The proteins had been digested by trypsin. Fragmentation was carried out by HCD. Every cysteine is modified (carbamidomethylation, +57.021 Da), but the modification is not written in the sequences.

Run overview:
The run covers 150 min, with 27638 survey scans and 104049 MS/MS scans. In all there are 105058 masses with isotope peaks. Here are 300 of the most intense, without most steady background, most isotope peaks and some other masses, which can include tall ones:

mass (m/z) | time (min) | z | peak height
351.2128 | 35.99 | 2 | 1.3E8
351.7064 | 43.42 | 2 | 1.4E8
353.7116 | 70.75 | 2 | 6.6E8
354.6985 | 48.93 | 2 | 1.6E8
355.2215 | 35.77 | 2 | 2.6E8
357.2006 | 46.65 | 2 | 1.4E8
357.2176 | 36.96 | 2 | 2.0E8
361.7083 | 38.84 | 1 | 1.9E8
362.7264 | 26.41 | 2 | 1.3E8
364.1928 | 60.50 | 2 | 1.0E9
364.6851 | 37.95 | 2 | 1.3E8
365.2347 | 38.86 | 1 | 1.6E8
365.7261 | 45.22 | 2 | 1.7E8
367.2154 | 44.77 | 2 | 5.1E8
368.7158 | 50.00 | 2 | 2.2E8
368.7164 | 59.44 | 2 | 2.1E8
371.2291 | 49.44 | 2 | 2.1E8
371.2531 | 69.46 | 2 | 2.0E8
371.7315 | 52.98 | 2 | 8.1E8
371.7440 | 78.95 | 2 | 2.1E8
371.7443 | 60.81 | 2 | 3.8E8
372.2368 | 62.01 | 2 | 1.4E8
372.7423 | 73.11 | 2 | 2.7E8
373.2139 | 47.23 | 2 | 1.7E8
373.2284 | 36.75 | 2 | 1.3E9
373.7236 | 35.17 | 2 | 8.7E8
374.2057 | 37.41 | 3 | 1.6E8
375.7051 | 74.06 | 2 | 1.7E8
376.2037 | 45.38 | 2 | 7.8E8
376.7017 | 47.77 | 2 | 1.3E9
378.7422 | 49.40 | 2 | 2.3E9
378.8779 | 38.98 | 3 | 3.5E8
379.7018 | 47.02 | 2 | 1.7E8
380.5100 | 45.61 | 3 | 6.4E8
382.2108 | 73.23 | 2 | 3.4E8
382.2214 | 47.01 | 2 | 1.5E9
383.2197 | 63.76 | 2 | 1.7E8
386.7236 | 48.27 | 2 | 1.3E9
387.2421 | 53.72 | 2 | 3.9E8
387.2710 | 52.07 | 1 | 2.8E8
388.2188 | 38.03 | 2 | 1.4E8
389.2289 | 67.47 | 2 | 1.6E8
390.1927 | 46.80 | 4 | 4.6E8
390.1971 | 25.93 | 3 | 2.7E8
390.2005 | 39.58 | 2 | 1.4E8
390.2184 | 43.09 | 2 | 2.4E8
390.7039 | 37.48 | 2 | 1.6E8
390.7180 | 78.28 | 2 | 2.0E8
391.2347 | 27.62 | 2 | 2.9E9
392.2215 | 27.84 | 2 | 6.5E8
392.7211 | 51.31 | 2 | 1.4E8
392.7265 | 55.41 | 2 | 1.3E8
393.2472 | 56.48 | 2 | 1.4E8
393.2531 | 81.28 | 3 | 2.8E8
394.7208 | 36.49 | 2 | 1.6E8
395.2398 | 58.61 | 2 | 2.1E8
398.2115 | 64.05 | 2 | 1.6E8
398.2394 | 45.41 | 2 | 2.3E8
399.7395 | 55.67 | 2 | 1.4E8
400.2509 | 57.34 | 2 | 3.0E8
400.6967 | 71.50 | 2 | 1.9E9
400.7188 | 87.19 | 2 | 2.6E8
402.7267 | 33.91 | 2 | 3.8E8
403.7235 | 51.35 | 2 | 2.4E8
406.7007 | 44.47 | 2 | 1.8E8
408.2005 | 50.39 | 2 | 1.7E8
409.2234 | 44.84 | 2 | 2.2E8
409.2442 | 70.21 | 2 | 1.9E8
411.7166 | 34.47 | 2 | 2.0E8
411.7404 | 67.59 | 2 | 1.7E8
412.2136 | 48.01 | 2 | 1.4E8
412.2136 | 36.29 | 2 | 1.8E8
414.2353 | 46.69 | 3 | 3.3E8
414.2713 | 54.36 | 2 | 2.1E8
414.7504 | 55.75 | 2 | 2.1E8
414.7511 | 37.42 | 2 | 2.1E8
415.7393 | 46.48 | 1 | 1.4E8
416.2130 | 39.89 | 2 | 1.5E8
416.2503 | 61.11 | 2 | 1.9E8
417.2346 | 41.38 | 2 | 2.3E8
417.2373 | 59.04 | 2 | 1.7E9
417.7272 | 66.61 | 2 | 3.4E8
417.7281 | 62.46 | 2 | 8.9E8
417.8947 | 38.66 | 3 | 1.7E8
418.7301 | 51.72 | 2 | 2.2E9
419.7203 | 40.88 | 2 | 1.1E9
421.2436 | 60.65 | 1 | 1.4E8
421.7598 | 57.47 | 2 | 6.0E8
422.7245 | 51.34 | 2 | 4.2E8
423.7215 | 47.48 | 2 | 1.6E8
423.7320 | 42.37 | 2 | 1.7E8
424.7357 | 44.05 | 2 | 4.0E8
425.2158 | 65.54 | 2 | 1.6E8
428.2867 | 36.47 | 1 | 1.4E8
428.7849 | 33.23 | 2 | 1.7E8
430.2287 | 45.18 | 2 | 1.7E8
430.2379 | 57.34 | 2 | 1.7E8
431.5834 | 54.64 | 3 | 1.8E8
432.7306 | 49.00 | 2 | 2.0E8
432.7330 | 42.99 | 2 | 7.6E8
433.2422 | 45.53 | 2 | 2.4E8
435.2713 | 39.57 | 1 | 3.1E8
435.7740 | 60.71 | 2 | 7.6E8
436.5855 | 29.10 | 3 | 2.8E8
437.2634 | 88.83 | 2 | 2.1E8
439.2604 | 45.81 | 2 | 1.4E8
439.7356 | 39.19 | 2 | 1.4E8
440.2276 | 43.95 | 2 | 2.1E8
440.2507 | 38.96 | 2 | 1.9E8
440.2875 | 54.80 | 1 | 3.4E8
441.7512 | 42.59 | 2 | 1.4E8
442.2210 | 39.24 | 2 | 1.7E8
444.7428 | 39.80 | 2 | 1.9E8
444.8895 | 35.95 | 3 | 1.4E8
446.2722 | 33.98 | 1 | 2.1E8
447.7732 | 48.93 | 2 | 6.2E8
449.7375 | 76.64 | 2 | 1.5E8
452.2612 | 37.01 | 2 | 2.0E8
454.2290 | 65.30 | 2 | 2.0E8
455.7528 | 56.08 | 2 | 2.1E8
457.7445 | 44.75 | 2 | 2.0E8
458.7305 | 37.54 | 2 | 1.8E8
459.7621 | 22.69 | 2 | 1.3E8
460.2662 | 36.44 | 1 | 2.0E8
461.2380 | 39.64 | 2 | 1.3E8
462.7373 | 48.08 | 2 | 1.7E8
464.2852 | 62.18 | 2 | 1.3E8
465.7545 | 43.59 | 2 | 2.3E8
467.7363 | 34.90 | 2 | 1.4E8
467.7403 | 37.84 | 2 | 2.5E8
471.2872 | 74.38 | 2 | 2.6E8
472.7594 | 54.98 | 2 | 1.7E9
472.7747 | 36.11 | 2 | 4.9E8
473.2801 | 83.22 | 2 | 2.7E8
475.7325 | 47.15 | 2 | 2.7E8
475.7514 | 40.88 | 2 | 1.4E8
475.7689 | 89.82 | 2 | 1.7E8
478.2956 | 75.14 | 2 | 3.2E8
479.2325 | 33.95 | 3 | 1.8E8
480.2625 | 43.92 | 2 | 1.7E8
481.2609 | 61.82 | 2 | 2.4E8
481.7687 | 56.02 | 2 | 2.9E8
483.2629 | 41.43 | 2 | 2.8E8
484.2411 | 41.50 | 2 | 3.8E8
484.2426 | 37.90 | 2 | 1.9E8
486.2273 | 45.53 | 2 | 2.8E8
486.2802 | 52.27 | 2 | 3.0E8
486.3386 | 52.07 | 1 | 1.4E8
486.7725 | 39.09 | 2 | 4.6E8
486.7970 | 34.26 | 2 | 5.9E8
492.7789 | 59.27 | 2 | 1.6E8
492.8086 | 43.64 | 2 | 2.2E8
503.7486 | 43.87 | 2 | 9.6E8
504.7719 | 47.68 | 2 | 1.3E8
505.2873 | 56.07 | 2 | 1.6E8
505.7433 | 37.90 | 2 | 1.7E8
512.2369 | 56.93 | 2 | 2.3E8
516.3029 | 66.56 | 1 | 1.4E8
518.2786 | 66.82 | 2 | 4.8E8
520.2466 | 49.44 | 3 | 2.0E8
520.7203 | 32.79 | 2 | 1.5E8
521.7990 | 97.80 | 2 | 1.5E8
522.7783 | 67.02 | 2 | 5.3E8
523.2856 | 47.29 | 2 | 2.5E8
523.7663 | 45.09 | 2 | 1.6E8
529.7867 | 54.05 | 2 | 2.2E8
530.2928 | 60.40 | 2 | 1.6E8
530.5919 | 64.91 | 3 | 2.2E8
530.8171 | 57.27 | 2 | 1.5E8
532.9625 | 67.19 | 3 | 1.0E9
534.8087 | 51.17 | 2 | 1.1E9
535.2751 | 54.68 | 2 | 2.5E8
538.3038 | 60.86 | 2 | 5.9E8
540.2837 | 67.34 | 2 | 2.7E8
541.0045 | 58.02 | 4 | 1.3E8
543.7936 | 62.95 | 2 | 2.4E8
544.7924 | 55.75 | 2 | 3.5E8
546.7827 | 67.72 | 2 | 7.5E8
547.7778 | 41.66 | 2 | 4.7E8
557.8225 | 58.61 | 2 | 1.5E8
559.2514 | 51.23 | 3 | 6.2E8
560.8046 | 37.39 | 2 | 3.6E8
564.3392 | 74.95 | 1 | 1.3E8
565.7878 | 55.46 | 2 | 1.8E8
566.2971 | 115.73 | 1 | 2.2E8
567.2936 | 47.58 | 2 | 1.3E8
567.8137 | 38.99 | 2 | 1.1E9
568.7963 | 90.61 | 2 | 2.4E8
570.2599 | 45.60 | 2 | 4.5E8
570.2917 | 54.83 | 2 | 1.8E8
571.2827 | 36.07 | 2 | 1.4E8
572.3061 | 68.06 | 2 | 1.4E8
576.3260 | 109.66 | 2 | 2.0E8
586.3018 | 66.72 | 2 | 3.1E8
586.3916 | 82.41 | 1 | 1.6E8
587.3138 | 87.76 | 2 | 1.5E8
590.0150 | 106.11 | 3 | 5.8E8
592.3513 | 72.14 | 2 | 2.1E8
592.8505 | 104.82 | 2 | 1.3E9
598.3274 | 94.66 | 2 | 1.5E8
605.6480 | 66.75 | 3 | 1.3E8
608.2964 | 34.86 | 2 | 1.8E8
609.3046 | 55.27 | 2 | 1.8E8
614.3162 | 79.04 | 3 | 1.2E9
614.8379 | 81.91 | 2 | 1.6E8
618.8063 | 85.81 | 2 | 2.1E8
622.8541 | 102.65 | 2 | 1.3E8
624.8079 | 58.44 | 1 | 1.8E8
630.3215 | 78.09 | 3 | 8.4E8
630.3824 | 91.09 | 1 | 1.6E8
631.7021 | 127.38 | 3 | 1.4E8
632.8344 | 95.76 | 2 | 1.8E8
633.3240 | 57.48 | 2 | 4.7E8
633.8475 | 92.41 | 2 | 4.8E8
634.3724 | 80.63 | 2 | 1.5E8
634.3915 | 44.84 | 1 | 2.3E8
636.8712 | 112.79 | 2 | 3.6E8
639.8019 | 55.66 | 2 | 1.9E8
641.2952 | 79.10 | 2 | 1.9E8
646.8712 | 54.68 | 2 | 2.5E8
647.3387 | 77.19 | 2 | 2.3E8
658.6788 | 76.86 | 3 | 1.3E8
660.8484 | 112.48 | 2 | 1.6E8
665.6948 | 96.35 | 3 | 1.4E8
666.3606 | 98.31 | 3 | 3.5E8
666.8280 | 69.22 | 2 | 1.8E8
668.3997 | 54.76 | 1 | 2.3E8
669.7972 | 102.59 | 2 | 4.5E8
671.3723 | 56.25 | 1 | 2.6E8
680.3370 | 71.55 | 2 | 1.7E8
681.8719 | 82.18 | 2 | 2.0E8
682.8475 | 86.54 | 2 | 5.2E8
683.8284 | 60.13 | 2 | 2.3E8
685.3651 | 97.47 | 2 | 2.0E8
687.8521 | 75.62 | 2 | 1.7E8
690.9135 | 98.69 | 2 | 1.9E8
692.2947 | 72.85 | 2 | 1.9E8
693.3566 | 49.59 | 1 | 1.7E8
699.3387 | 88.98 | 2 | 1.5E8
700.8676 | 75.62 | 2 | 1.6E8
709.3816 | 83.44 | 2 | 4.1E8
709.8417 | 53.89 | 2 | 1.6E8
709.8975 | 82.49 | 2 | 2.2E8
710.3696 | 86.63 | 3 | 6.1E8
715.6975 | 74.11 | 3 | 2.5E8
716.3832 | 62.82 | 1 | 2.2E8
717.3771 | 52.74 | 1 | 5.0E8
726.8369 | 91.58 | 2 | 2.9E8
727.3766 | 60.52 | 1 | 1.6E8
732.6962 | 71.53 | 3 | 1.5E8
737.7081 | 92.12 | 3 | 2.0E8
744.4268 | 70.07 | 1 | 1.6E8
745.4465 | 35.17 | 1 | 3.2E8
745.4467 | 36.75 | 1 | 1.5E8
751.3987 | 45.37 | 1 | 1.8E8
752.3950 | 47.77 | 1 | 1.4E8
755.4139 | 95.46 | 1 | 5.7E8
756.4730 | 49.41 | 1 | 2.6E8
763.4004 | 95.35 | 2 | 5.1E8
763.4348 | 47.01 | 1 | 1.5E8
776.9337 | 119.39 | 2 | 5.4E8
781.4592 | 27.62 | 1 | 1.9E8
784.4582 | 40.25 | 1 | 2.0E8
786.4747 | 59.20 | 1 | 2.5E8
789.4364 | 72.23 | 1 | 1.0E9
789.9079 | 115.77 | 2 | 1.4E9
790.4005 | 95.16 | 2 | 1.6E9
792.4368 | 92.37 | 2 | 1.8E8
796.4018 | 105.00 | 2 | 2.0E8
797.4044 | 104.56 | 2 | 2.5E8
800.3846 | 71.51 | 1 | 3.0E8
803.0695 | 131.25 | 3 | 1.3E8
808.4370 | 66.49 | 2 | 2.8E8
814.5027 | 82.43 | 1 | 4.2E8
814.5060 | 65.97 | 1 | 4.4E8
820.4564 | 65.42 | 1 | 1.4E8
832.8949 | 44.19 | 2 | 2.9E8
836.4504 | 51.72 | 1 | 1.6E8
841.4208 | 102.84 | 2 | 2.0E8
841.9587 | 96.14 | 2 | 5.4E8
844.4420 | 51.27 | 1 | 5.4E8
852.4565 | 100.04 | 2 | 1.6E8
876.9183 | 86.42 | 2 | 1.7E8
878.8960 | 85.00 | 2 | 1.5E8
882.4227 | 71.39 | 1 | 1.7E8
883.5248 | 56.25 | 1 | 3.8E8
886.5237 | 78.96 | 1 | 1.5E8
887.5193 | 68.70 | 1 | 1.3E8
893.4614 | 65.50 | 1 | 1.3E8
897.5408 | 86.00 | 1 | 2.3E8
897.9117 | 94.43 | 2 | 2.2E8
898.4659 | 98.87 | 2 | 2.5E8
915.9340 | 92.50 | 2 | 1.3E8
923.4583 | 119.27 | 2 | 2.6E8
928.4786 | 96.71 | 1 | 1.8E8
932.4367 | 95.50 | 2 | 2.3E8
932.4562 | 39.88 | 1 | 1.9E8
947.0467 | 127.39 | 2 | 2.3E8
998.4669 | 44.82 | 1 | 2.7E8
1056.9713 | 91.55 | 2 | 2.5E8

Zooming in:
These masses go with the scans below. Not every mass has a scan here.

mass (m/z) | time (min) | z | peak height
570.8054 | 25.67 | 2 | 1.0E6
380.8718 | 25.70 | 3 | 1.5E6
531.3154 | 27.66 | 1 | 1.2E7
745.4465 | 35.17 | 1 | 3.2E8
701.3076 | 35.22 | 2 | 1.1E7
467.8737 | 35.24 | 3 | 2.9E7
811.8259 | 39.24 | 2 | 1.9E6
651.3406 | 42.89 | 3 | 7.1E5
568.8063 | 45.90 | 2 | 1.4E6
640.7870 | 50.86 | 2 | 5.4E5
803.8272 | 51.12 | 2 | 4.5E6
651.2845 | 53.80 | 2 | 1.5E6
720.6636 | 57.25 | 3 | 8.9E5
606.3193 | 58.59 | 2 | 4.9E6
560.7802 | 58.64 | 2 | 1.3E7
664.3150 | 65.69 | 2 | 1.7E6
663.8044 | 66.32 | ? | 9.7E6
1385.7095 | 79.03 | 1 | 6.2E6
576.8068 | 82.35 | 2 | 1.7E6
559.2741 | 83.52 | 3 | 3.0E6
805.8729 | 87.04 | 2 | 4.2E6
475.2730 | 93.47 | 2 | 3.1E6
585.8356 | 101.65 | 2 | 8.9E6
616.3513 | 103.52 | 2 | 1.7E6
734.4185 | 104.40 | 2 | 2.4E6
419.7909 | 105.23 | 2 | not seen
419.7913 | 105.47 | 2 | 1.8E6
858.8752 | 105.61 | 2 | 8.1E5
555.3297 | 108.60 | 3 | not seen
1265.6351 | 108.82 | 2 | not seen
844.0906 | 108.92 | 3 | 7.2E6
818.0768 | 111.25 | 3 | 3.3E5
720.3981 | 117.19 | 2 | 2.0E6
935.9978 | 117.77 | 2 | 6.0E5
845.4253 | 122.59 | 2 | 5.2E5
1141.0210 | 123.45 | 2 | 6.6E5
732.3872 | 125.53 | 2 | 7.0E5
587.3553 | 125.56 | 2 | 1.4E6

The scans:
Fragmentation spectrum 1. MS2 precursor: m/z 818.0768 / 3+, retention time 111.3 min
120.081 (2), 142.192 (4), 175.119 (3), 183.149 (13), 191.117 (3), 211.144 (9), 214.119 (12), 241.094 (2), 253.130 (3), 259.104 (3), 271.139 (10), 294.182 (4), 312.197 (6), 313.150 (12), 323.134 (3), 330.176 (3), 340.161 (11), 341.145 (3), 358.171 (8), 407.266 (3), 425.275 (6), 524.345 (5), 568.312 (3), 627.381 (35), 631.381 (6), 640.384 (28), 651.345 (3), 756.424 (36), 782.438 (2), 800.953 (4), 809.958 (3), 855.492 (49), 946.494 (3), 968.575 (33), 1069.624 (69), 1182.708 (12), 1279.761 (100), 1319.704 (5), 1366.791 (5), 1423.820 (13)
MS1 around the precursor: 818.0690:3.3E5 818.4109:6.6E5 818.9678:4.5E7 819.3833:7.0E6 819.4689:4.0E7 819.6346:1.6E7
Proposed sequence: no confident match

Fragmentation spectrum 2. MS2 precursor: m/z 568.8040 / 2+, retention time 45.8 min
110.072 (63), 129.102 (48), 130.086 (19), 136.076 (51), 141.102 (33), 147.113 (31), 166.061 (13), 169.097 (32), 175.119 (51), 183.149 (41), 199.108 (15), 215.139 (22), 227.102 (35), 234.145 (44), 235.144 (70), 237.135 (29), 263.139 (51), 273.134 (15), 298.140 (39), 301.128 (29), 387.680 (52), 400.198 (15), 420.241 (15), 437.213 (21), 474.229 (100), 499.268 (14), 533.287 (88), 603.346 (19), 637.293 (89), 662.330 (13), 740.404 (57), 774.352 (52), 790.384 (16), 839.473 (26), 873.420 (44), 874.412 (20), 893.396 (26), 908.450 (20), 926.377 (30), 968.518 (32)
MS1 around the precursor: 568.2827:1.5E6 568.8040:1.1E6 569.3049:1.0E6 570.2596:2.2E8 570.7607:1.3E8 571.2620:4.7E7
Proposed sequence: APEVHQQISK, probability 99%
What each peak is:
mz,ion
147.11,y1
234.15,y2
603.35,y5
740.40,y6
839.47,y7
420.24,y7^2
968.52,y8
533.29,y9^2
169.10,b2
298.14,b3
662.33,b6
790.38,b7
129.10,y1-H2O
130.09,y1-NH3
141.10,a2
110.07,imm H

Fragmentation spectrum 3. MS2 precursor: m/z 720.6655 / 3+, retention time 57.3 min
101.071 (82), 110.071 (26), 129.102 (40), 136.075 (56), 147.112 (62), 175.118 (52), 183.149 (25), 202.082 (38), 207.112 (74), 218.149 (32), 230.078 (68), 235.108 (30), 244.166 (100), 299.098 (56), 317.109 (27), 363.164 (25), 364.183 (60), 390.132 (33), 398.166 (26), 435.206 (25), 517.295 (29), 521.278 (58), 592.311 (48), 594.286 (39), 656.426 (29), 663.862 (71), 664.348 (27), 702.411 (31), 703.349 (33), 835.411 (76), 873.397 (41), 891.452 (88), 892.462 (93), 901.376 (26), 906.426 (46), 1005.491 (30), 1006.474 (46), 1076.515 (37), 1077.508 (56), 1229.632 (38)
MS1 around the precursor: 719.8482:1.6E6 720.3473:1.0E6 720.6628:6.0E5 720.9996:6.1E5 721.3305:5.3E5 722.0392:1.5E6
Proposed sequence: NDSVATAHADSNAADQAFAQR, probability 90%
What each peak is:
mz,ion
175.12,y1
521.28,y4
592.31,y5
835.41,y7
906.43,y8
230.08,b2
317.11,b3
703.35,y6-NH3
299.10,b3-H2O
398.17,b4-H2O
202.08,a2
101.07,imm Q
110.07,imm H

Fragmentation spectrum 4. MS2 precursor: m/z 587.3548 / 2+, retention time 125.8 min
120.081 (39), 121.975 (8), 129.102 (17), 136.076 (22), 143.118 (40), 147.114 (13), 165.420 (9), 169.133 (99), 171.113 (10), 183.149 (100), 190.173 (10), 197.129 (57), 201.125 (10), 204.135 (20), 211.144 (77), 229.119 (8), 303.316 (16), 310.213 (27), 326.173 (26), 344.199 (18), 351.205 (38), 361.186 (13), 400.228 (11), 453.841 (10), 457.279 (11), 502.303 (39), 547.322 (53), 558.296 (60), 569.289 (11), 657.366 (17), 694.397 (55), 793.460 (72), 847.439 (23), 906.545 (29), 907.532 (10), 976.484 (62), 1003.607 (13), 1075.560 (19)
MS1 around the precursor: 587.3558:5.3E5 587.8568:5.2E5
Proposed sequence: GIPLVFPVFGK, probability 99%
What each peak is:
mz,ion
147.11,y1
204.14,y2
351.21,y3
547.32,y5
694.40,y6
793.46,y7
906.55,y8
1003.61,y9
502.30,y9^2
171.11,b2
129.10,y1-H2O
143.12,a2
310.21,PLV internal
344.20,VFP internal
457.28,PLVF internal
120.08,imm F

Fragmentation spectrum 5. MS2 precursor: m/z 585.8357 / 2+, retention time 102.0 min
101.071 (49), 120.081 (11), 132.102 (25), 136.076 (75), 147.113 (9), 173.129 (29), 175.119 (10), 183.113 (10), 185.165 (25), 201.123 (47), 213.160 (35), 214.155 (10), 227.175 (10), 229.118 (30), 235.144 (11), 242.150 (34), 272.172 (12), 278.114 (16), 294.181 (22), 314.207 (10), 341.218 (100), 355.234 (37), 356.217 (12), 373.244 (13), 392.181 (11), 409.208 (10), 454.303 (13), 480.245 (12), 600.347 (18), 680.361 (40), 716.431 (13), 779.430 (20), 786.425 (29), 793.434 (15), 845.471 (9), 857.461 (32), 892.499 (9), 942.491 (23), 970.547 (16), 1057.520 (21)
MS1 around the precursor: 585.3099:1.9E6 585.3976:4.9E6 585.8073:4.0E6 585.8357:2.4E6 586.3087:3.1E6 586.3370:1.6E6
Proposed sequence: SLLAWTNIPR, probability 70% or SLLAWTNLPR, probability 30%
What each peak is under the best match:
mz,ion
175.12,y1
272.17,y2
600.35,y5
857.46,y7
970.55,y8
201.12,b2
314.21,b3
183.11,b2-H2O
173.13,a2

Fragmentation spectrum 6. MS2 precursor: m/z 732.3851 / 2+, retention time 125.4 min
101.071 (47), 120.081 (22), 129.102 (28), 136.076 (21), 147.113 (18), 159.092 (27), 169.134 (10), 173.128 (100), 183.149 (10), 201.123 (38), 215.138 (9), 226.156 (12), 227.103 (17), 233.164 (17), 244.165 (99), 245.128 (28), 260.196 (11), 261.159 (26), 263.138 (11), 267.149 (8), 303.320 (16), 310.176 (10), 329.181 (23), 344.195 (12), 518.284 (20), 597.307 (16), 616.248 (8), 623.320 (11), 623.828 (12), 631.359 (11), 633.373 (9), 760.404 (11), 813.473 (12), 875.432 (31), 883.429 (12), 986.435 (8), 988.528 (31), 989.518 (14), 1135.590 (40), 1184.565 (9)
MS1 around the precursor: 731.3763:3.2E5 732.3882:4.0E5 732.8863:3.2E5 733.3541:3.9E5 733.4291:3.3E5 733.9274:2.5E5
Proposed sequence: SLQFLDELEELK, probability 99%
What each peak is:
mz,ion
147.11,y1
260.20,y2
518.28,y4
631.36,y5
760.40,y6
875.43,y7
988.53,y8
1135.59,y9
201.12,b2
329.18,b3
129.10,y1-H2O
623.32,y10-H2O^2
173.13,a2
233.16,FL-CO internal
261.16,FL internal
101.07,imm Q
120.08,imm F

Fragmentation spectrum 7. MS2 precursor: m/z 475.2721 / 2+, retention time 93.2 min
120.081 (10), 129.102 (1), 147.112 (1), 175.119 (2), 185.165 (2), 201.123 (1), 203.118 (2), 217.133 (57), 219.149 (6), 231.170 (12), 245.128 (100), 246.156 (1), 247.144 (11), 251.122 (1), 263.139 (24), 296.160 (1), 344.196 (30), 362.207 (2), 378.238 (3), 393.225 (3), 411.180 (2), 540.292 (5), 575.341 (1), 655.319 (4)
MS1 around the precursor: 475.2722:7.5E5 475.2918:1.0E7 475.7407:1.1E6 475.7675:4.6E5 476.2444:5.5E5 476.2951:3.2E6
Proposed sequence: FNLSLLDK, probability 50%
What each peak is:
mz,ion
147.11,y1
575.34,y5
129.10,y1-H2O
393.23,y7-NH3^2
120.08,imm F

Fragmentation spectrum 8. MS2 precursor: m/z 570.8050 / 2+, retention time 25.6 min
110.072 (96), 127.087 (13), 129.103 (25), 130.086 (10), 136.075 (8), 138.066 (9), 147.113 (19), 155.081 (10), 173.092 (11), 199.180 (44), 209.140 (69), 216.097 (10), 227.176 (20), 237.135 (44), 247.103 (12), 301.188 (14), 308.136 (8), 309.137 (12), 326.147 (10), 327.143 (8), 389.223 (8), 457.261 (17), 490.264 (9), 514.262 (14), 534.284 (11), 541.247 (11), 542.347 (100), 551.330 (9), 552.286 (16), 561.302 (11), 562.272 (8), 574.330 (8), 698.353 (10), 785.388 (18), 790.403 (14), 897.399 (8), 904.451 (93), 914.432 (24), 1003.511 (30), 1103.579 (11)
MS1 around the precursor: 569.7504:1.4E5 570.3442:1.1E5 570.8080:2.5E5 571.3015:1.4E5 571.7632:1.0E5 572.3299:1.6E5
Proposed sequence: LLESHATAGNK, probability 99%
What each peak is:
mz,ion
147.11,y1
490.26,y5
561.30,y6
698.35,y7
785.39,y8
914.43,y9
514.26,y10^2
227.18,b2
129.10,y1-H2O
130.09,y1-NH3
897.40,y9-NH3
199.18,a2
110.07,imm H

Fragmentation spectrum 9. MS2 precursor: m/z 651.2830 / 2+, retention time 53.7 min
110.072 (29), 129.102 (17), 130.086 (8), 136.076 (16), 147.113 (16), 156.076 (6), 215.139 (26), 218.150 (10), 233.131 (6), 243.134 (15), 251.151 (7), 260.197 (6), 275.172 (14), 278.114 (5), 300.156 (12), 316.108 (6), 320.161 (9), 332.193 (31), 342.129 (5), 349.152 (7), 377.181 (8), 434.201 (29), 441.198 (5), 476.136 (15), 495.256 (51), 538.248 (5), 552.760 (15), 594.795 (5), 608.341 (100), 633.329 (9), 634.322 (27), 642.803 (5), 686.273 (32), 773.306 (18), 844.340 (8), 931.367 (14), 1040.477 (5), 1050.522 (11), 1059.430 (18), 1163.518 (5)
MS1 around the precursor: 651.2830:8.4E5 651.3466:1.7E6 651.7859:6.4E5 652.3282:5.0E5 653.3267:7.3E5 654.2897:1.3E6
Proposed sequence: IEGASASPICCH, probability 99%
What each peak is:
mz,ion
156.08,y1
316.11,y2
476.14,y3
686.27,y5
773.31,y6
844.34,y7
931.37,y8
1059.43,y10
243.13,b2
300.16,b3
215.14,a2
110.07,imm H

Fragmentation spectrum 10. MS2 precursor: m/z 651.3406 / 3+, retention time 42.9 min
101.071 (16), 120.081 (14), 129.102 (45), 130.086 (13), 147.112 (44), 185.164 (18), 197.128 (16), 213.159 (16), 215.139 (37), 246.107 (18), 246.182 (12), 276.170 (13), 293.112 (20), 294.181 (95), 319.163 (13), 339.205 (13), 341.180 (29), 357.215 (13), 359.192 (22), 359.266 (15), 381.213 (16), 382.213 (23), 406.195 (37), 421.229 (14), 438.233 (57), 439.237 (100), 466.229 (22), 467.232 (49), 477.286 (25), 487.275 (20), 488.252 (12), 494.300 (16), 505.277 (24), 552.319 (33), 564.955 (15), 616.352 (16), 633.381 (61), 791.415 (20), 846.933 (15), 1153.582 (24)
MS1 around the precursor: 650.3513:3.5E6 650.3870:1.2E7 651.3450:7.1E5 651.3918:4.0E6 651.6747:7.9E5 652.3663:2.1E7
Proposed sequence: EIQSVNKPNSLHETVEK, probability 60%
What each peak is:
mz,ion
147.11,y1
1153.58,y10
791.42,y14^2
129.10,y1-H2O
130.09,y1-NH3
357.22,y3-H2O
846.93,y15-NH3^2
215.14,a2
101.07,imm Q

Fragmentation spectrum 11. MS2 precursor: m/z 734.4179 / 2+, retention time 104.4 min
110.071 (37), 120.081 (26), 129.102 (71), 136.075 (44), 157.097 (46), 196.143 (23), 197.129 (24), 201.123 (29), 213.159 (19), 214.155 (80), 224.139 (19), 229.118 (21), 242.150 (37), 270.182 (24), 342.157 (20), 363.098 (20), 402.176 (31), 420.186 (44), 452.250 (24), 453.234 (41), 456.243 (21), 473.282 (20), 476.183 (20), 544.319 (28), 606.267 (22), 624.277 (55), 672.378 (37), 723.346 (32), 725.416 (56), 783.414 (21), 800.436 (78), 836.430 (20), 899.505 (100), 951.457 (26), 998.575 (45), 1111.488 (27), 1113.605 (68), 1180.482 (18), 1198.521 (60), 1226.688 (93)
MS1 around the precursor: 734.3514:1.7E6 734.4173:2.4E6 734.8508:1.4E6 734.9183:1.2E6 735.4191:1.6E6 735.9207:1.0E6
Proposed sequence: QILDVVQQAANLR, probability 99%
What each peak is:
mz,ion
473.28,y4
544.32,y5
672.38,y6
800.44,y7
899.51,y8
998.58,y9
1113.61,y10
1226.69,y11
242.15,b2
783.41,y7-NH3
224.14,b2-H2O
452.25,b4-H2O
453.23,b4-NH3
214.16,a2
725.42,p-H2O^2
201.12,LD-CO internal
229.12,LD internal

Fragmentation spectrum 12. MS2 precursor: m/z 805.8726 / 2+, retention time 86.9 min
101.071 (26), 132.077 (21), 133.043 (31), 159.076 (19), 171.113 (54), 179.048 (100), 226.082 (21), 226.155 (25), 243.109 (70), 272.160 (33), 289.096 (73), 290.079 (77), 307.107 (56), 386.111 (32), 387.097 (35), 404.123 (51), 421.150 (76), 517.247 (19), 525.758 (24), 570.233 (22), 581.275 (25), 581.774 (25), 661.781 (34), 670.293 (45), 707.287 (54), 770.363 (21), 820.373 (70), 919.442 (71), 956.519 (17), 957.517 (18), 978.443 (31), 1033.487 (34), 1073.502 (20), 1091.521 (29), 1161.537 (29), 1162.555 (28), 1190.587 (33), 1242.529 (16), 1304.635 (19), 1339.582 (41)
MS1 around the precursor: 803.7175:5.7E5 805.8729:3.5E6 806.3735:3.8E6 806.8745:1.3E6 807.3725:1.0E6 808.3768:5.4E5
Proposed sequence: LGTPGNWDHIVNQC, probability 99%
What each peak is:
mz,ion
179.05,y1
307.11,y2
421.15,y3
770.36,y6
1242.53,y10
1339.58,y11
670.29,y11^2
171.11,b2
272.16,b3
978.44,b9
1091.52,b10
1190.59,b11
1304.64,b12
289.10,y2-H2O
290.08,y2-NH3
404.12,y3-NH3
661.78,y11-NH3^2
1073.50,b10-H2O
159.08,GT internal
243.11,NQ internal
570.23,PGNWD internal
707.29,PGNWDH internal
101.07,imm Q
133.04,imm C(cam)

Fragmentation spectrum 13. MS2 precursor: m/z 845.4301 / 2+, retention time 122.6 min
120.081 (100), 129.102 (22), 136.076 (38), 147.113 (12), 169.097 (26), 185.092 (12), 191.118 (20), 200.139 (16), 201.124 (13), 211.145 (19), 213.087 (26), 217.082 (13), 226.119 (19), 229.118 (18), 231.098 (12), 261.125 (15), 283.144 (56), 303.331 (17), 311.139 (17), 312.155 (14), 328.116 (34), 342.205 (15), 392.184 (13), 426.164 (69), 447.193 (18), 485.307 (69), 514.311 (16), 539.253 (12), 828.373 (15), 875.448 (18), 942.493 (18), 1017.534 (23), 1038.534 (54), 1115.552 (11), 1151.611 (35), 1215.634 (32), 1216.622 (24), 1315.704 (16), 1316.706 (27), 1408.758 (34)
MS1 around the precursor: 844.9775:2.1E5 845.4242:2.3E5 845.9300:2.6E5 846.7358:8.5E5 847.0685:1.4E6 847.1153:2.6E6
Proposed sequence: FYDLLYENFPQIK, probability 99%
What each peak is:
mz,ion
147.11,y1
485.31,y4
875.45,y7
1038.53,y8
1151.61,y9
311.14,b2
426.16,b3
539.25,b4
129.10,y1-H2O
283.14,a2
201.12,DL-CO internal
226.12,PQ internal
229.12,DL internal
342.21,DLL internal
392.18,YDL internal
120.08,imm F
136.08,imm Y

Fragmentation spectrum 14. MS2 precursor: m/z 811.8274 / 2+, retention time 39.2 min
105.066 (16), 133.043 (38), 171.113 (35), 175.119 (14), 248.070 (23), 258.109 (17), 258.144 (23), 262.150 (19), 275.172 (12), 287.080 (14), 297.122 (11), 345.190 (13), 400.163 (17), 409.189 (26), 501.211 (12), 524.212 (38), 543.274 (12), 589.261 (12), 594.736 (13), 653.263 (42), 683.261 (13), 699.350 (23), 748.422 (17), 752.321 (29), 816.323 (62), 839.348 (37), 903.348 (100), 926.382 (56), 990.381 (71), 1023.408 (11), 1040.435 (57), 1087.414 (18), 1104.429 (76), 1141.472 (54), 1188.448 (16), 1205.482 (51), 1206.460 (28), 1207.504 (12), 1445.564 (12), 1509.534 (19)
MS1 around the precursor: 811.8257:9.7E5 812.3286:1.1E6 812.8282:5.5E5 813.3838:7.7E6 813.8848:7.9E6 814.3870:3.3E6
Proposed sequence: IGSCTNSSYEDM[+15.9949]SR, probability 99%
What each peak is:
mz,ion
175.12,y1
262.15,y2
409.19,y3
524.21,y4
653.26,y5
816.32,y6
903.35,y7
990.38,y8
1104.43,y9
1205.48,y10
683.26,y11^2
1509.53,y13
171.11,b2
258.14,b3
345.19,y3-CH4SO
589.26,y5-CH4SO
752.32,y6-CH4SO
839.35,y7-CH4SO
926.38,y8-CH4SO
1040.44,y9-CH4SO
1087.41,y9-NH3
1141.47,y10-CH4SO
1188.45,y10-NH3
594.74,y10-NH3^2
1445.56,y13-CH4SO
400.16,b4-H2O
501.21,b5-H2O
248.07,SC internal
133.04,imm C(cam)

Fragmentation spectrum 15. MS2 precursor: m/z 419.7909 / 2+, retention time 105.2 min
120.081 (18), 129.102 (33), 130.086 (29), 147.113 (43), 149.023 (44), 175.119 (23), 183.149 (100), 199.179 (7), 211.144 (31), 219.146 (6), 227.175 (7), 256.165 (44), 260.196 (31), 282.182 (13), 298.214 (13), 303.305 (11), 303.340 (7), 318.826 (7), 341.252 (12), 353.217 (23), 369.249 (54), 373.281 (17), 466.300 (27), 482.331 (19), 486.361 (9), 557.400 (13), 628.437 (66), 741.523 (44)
Proposed sequence: PIAAILIK, probability 50% or PLAAILIK, probability 50%
What each peak is under the best match:
mz,ion
147.11,y1
260.20,y2
373.28,y3
486.36,y4
557.40,y5
628.44,y6
741.52,y7
211.14,b2
282.18,b3
353.22,b4
466.30,b5
129.10,y1-H2O
130.09,y1-NH3
183.15,a2
199.18,IL-CO internal
227.18,IL internal
256.17,IAA internal
298.21,AIL internal
369.25,IAAI internal

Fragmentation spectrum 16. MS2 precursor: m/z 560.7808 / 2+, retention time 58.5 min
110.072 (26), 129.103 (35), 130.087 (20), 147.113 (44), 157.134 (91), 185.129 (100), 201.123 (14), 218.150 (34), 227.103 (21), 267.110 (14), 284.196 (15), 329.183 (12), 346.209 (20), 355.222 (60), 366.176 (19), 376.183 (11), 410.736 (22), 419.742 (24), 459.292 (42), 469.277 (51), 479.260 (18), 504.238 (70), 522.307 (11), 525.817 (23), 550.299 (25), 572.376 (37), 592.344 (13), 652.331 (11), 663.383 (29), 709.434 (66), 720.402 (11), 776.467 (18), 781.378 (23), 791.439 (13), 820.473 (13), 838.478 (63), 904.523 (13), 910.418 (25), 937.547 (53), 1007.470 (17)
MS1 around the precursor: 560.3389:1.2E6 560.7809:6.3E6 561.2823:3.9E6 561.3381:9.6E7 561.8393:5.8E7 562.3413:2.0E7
Proposed sequence: IPEEYLNDK, probability 99%
What each peak is:
mz,ion
147.11,y1
376.18,y3
652.33,y5
781.38,y6
910.42,y7
1007.47,y8
504.24,y8^2
129.10,y1-H2O
130.09,y1-NH3

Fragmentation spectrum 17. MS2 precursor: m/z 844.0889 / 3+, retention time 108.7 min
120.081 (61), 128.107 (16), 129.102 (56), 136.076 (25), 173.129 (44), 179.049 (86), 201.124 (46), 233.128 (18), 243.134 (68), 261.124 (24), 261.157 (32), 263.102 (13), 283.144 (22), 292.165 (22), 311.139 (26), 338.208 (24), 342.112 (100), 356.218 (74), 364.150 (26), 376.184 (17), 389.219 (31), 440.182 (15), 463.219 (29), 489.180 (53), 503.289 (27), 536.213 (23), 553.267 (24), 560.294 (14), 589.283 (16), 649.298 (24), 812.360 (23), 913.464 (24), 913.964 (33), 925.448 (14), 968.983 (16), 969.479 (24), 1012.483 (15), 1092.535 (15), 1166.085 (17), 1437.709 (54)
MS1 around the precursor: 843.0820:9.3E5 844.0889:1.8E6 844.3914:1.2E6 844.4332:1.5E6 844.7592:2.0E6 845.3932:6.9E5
Proposed sequence: VTFDIEPYKPINTSLYLCDNK, probability 99%
What each peak is:
mz,ion
261.16,y2
376.18,y3
536.21,y4
649.30,y5
812.36,y6
925.45,y7
1012.48,y8
1437.71,y12
913.46,y15^2
201.12,b2
463.22,b4
129.10,y1-H2O
968.98,y16-H2O^2
969.48,y16-NH3^2
173.13,a2
364.15,TFD internal
389.22,PYK internal
120.08,imm F
136.08,imm Y
913.96,y15^2 isotope

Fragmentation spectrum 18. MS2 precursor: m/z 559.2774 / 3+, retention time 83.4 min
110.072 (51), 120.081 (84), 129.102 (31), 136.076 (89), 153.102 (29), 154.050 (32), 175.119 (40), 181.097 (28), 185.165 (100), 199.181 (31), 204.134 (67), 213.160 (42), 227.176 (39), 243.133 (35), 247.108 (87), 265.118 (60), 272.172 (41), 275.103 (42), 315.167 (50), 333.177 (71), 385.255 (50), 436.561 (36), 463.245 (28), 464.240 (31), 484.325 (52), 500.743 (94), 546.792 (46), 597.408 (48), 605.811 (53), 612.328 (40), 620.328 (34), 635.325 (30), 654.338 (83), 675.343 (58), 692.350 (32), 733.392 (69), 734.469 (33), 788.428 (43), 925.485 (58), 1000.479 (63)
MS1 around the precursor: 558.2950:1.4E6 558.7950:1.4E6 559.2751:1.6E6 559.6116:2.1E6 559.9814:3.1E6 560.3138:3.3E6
Proposed sequence: EYGSFDNEHLVLPR, probability 99%
What each peak is:
mz,ion
175.12,y1
272.17,y2
385.26,y3
484.33,y4
597.41,y5
734.47,y6
546.79,y9^2
620.33,y10^2
692.35,y12^2
275.10,b2-H2O
265.12,a2
110.07,imm H
120.08,imm F
136.08,imm Y

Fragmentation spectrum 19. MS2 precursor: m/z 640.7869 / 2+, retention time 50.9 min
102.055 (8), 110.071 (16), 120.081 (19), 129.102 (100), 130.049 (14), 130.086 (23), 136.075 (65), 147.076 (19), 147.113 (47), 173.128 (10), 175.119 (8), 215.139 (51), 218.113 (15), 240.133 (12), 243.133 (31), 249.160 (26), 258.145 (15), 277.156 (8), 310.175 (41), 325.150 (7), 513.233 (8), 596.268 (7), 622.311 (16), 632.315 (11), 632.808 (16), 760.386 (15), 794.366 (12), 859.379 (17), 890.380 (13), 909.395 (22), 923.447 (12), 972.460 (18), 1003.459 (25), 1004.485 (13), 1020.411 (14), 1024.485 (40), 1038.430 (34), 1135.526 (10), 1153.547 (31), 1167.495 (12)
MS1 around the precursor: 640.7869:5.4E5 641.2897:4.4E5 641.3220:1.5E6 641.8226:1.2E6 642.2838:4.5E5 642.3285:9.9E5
Proposed sequence: LEEDGDFQEAK, probability 99%
What each peak is:
mz,ion
147.11,y1
622.31,y5
794.37,y7
909.40,y8
1038.43,y9
243.13,b2
129.10,y1-H2O
130.09,y1-NH3
1020.41,y9-H2O
215.14,a2
102.06,imm E
120.08,imm F

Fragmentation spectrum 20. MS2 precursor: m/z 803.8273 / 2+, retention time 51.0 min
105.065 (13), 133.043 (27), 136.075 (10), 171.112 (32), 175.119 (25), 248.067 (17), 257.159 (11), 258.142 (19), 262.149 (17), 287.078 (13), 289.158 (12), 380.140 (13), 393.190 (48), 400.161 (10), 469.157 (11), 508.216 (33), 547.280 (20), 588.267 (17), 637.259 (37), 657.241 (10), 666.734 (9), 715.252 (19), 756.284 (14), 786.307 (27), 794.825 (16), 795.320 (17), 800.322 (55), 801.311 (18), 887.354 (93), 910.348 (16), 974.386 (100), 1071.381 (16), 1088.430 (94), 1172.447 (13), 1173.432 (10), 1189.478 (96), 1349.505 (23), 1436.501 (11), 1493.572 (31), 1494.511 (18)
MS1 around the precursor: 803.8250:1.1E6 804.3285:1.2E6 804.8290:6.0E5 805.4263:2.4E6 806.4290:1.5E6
Against scan 14, the neutral mass is about 16.00 Da lighter. Recurring here: that scan's b2, b3, y1 and y2. Moved by the same mass: that scan's y3 to 393.19, y4 to 508.22, y5 to 637.26, y6 to 800.32, y7 to 887.35.
Proposed sequence: IGSCTNSSYEDMSR, probability 99%
What each peak is:
mz,ion
175.12,y1
262.15,y2
393.19,y3
508.22,y4
637.26,y5
800.32,y6
887.35,y7
974.39,y8
1088.43,y9
1189.48,y10
1349.51,y11
171.11,b2
258.14,b3
1172.45,y10-NH3
400.16,b4-H2O
794.83,p-H2O^2
248.07,SC internal
133.04,imm C(cam)
136.08,imm Y
795.32,p-H2O^2 isotope

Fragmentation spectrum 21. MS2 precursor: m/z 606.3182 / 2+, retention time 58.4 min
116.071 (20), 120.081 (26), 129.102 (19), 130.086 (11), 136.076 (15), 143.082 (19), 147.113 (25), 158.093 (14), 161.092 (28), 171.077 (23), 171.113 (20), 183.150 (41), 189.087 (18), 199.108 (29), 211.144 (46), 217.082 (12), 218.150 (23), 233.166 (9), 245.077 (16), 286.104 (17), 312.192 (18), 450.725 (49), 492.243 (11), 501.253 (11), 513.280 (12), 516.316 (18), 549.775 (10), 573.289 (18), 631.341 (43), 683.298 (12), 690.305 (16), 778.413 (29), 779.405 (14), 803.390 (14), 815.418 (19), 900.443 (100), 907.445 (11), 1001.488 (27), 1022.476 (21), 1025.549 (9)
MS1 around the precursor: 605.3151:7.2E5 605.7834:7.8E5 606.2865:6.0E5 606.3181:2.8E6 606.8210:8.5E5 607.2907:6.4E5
Proposed sequence: LPTPLENNDAK, probability 99%
What each peak is:
mz,ion
147.11,y1
218.15,y2
690.31,y6
803.39,y7
900.44,y8
450.73,y8^2
1001.49,y9
501.25,y9^2
549.78,y10^2
211.14,b2
312.19,b3
129.10,y1-H2O
130.09,y1-NH3
492.24,y9-H2O^2
183.15,a2
171.11,PT-CO internal
199.11,PT internal
683.30,PLENND internal

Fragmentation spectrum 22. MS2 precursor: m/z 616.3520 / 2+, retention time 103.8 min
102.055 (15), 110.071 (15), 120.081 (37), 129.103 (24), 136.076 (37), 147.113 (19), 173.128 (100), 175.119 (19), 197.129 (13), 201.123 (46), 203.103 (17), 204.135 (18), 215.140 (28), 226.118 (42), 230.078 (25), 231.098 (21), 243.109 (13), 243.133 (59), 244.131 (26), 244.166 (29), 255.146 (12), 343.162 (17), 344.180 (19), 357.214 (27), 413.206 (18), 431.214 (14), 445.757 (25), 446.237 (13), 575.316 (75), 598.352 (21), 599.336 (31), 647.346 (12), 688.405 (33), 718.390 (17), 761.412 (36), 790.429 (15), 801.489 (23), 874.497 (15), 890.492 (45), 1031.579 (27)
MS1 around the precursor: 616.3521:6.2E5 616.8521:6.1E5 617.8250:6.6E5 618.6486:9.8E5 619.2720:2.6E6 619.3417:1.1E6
Proposed sequence: SITEIIPSFPK, probability 99%
What each peak is:
mz,ion
147.11,y1
244.17,y2
575.32,y5
688.41,y6
801.49,y7
1031.58,y9
201.12,b2
431.21,b4
129.10,y1-H2O
413.21,b4-H2O
173.13,a2
344.18,ITE internal
102.06,imm E
120.08,imm F

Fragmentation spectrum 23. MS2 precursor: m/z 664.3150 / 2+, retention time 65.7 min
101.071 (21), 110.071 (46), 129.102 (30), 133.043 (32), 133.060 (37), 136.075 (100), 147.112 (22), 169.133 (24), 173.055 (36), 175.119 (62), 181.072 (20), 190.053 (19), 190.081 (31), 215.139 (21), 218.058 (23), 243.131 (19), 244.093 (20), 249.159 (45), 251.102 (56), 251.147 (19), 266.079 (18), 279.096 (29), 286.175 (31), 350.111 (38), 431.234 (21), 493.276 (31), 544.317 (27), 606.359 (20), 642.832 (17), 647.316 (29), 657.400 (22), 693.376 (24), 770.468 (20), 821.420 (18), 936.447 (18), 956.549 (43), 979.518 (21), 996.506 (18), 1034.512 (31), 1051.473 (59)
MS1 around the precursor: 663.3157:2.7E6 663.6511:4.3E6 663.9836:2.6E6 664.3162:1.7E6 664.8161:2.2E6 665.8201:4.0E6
Proposed sequence: IYDDQLQNYR, probability 99%
What each peak is:
mz,ion
175.12,y1
821.42,y6
936.45,y7
1051.47,y8
249.16,a2
101.07,imm Q
136.08,imm Y

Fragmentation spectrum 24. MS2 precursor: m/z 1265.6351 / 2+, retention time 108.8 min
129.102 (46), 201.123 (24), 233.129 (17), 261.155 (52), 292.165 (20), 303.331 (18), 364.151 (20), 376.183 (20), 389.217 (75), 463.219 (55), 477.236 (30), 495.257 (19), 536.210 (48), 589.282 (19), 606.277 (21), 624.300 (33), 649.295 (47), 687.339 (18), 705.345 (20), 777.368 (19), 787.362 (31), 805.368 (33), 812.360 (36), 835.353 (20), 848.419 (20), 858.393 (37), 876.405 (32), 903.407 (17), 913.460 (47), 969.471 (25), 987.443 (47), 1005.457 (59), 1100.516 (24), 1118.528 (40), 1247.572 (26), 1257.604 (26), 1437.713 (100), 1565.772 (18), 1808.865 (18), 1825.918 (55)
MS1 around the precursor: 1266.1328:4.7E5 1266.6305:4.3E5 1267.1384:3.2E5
Same neutral mass as scan 17, at another charge and at about the same time. Recurring here: that scan's b4, y2, y3, y4, y5, y6, y12 and y15^2.
Proposed sequence: VTFDIEPYKPINTSLYLCDNK, probability 99%
What each peak is:
mz,ion
261.16,y2
376.18,y3
536.21,y4
649.30,y5
812.36,y6
1437.71,y12
1825.92,y15
913.46,y15^2
201.12,b2
463.22,b4
705.35,b6
129.10,y1-H2O
1808.87,y15-NH3
969.47,y16-NH3^2
687.34,b6-H2O
292.17,YK internal
364.15,TFD internal
389.22,PYK internal
477.24,TFDI internal

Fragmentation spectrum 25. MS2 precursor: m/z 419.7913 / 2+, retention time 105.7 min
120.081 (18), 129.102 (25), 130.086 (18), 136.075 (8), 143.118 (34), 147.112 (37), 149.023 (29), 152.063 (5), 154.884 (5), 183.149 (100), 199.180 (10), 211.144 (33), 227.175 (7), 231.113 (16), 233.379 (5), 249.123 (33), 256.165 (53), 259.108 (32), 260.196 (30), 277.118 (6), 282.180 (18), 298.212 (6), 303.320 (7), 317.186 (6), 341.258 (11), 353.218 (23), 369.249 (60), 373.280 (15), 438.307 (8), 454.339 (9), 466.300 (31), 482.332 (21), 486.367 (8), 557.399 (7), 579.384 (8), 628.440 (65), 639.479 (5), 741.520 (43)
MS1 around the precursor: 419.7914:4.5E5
Proposed sequence: PIAAILIK, probability 50% or PLAAILIK, probability 50%
What each peak is under the best match:
mz,ion
147.11,y1
260.20,y2
373.28,y3
486.37,y4
557.40,y5
628.44,y6
741.52,y7
211.14,b2
282.18,b3
353.22,b4
466.30,b5
579.38,b6
129.10,y1-H2O
130.09,y1-NH3
183.15,a2
438.31,a5
199.18,IL-CO internal
227.18,IL internal
256.17,IAA internal
298.21,AIL internal
369.25,IAAI internal

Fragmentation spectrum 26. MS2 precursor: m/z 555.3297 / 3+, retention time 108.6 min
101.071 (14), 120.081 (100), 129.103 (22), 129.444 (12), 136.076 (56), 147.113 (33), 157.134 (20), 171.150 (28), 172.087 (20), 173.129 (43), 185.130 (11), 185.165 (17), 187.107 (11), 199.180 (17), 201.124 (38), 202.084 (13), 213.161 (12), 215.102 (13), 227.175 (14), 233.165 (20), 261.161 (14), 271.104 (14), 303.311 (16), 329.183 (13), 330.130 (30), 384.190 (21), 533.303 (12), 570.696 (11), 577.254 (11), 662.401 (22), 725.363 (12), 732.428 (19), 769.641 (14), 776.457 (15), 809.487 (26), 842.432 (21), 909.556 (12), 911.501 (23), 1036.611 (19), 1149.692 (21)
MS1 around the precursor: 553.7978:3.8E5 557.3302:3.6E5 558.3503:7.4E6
Proposed sequence: LSGGSLIQVLHEGLLK, probability 85%
What each peak is:
mz,ion
147.11,y1
809.49,y7
1036.61,y9
1149.69,y10
732.43,y14^2
201.12,b2
129.10,y1-H2O
384.19,b5-H2O
173.13,a2
101.07,imm Q

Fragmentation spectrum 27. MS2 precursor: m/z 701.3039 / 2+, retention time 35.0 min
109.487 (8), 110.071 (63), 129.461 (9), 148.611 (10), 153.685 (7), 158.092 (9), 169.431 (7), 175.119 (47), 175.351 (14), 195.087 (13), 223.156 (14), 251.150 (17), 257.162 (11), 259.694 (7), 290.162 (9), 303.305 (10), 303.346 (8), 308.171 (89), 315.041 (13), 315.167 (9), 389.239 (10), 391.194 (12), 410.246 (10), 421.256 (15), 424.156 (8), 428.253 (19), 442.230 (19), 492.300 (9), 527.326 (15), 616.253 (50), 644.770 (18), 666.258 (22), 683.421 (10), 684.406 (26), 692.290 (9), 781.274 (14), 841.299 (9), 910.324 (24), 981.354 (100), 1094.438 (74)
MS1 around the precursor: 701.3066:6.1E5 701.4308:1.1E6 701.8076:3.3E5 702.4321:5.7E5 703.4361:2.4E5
Proposed sequence: IGHLAEDCDSER, probability 99%
What each peak is:
mz,ion
175.12,y1
391.19,y3
666.26,y5
781.27,y6
910.32,y7
981.35,y8
1094.44,y9
616.25,y10^2
644.77,y11^2
308.17,b3
421.26,b4
492.30,b5
158.09,y1-NH3
290.16,b3-H2O
692.29,p-H2O^2
195.09,GH internal
223.16,HL-CO internal
251.15,HL internal
110.07,imm H

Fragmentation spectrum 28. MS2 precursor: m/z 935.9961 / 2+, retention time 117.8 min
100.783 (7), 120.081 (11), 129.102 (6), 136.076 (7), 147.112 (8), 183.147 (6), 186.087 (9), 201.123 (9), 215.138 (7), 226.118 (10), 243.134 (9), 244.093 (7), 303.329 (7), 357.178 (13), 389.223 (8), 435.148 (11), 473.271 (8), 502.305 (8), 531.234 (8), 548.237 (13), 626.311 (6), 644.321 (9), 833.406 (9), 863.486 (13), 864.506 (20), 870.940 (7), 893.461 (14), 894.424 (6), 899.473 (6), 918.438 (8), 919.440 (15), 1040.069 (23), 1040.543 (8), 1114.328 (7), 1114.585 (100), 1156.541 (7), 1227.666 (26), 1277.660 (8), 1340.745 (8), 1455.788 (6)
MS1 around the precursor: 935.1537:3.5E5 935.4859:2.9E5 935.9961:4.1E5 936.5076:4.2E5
Proposed sequence: SSIQDILPALEISNQSR, probability 90%
What each peak is:
mz,ion
833.41,y7
1114.59,y10
1227.67,y11
1340.75,y12
1455.79,y13
531.23,b5
644.32,b6
626.31,b6-H2O

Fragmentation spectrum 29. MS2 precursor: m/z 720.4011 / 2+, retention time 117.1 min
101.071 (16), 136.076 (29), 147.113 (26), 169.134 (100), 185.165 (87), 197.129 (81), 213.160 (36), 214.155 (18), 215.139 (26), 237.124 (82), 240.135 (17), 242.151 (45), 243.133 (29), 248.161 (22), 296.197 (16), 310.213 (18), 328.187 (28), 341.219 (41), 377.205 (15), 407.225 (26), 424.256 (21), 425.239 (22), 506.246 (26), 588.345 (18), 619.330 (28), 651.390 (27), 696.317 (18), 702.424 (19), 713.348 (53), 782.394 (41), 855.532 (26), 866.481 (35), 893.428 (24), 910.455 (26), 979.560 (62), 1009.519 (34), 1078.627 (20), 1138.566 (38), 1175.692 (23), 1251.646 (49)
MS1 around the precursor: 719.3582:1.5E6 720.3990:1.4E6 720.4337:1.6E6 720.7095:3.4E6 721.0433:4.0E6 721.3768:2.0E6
Proposed sequence: TYPVITNPFLFK, probability 99%
What each peak is:
mz,ion
147.11,y1
651.39,y5
866.48,y7
979.56,y8
1078.63,y9
1175.69,y10
588.35,y10^2
237.12,a2
310.21,PVI internal
136.08,imm Y

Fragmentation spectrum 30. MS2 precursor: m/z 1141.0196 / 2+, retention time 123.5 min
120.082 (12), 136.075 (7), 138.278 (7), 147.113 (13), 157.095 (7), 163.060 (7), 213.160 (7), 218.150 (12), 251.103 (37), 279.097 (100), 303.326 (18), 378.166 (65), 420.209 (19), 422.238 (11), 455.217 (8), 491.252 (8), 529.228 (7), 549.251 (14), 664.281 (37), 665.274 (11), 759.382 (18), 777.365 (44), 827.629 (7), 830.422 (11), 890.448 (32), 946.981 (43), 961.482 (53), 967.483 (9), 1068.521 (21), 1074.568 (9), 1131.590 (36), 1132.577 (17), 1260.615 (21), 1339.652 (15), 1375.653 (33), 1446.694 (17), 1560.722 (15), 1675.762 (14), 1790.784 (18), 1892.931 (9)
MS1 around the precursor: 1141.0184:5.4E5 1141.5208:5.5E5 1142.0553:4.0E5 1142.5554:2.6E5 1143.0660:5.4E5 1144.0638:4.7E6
Proposed sequence: DYVLDDNADEGLALLDESDAK, probability 99%
What each peak is:
mz,ion
147.11,y1
218.15,y2
420.21,y4
549.25,y5
664.28,y6
777.37,y7
890.45,y8
961.48,y9
1074.57,y10
1131.59,y11
1375.65,y13
1446.69,y14
1560.72,y15
1675.76,y16
1790.78,y17
279.10,b2
378.17,b3
491.25,b4
251.10,a2
213.16,VL internal
136.08,imm Y

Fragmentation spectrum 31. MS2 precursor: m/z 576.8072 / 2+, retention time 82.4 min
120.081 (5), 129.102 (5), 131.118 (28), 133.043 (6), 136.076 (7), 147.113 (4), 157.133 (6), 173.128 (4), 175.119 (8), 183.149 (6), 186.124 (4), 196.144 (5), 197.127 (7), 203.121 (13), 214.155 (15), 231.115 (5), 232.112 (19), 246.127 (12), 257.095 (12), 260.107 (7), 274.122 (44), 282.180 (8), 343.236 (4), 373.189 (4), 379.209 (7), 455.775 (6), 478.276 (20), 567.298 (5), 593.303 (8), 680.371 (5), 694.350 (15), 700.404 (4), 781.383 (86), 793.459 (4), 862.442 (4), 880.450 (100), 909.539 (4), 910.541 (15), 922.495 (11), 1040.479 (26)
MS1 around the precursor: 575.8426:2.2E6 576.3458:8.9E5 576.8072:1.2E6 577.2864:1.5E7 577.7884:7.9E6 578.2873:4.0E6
Proposed sequence: MVEILTQYR, probability 90%
What each peak is:
mz,ion
175.12,y1
567.30,y4
680.37,y5
793.46,y6
922.50,y7
231.12,b2
203.12,a2
136.08,imm Y

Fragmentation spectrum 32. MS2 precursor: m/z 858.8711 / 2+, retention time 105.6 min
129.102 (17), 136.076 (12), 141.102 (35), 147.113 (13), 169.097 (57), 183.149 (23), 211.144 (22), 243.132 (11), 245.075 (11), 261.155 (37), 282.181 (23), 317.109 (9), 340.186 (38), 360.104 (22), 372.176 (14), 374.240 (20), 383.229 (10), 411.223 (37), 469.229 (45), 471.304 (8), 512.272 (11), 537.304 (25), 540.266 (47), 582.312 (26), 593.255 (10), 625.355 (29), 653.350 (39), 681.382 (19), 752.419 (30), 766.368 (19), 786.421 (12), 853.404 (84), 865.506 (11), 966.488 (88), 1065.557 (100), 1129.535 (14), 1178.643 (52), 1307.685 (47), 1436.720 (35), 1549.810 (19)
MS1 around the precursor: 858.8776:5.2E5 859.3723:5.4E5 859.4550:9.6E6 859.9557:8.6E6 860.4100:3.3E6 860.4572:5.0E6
Proposed sequence: DEDIDPMDPMSPLNK, probability 90%
What each peak is:
mz,ion
147.11,y1
261.16,y2
374.24,y3
786.42,y7
1129.54,y10
245.08,b2
360.10,b3
129.10,y1-H2O

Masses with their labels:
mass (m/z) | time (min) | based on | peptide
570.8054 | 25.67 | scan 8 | LLESHATAGNK
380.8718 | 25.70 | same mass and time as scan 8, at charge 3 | LLESHATAGNK
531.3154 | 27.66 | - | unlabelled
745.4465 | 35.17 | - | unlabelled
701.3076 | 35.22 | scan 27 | IGHLAEDCDSER
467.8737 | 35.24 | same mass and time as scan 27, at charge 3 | IGHLAEDCDSER
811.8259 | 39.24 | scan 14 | IGSCTNSSYEDM[+15.9949]SR
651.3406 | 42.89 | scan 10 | EIQSVNKPNSLHETVEK (uncertain)
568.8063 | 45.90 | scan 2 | APEVHQQISK
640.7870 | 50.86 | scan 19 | LEEDGDFQEAK
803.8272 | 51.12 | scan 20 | IGSCTNSSYEDMSR
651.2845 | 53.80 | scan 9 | IEGASASPICCH
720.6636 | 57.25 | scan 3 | NDSVATAHADSNAADQAFAQR
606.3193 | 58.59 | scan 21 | LPTPLENNDAK
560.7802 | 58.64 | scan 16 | IPEEYLNDK
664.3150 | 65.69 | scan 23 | IYDDQLQNYR
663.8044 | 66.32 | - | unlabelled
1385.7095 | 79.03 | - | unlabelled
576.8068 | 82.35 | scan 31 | MVEILTQYR
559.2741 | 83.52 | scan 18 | EYGSFDNEHLVLPR
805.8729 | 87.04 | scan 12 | LGTPGNWDHIVNQC
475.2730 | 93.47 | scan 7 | FNLSLLDK (uncertain)
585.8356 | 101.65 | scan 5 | SLLAWTNIPR (I or L uncertain)
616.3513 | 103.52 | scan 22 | SITEIIPSFPK
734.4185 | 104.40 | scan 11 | QILDVVQQAANLR
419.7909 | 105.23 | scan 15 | PIAAILIK (I or L uncertain)
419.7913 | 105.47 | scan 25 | PIAAILIK (I or L uncertain)
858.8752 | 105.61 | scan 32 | DEDIDPMDPMSPLNK
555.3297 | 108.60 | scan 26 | LSGGSLIQVLHEGLLK
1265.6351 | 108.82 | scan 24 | VTFDIEPYKPINTSLYLCDNK
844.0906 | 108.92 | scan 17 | VTFDIEPYKPINTSLYLCDNK
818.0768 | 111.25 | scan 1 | unlabelled
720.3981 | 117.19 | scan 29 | TYPVITNPFLFK
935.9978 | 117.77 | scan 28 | SSIQDILPALEISNQSR
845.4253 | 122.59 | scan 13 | FYDLLYENFPQIK
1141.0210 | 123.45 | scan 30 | DYVLDDNADEGLALLDESDAK
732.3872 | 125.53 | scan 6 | SLQFLDELEELK
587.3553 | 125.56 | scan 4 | GIPLVFPVFGK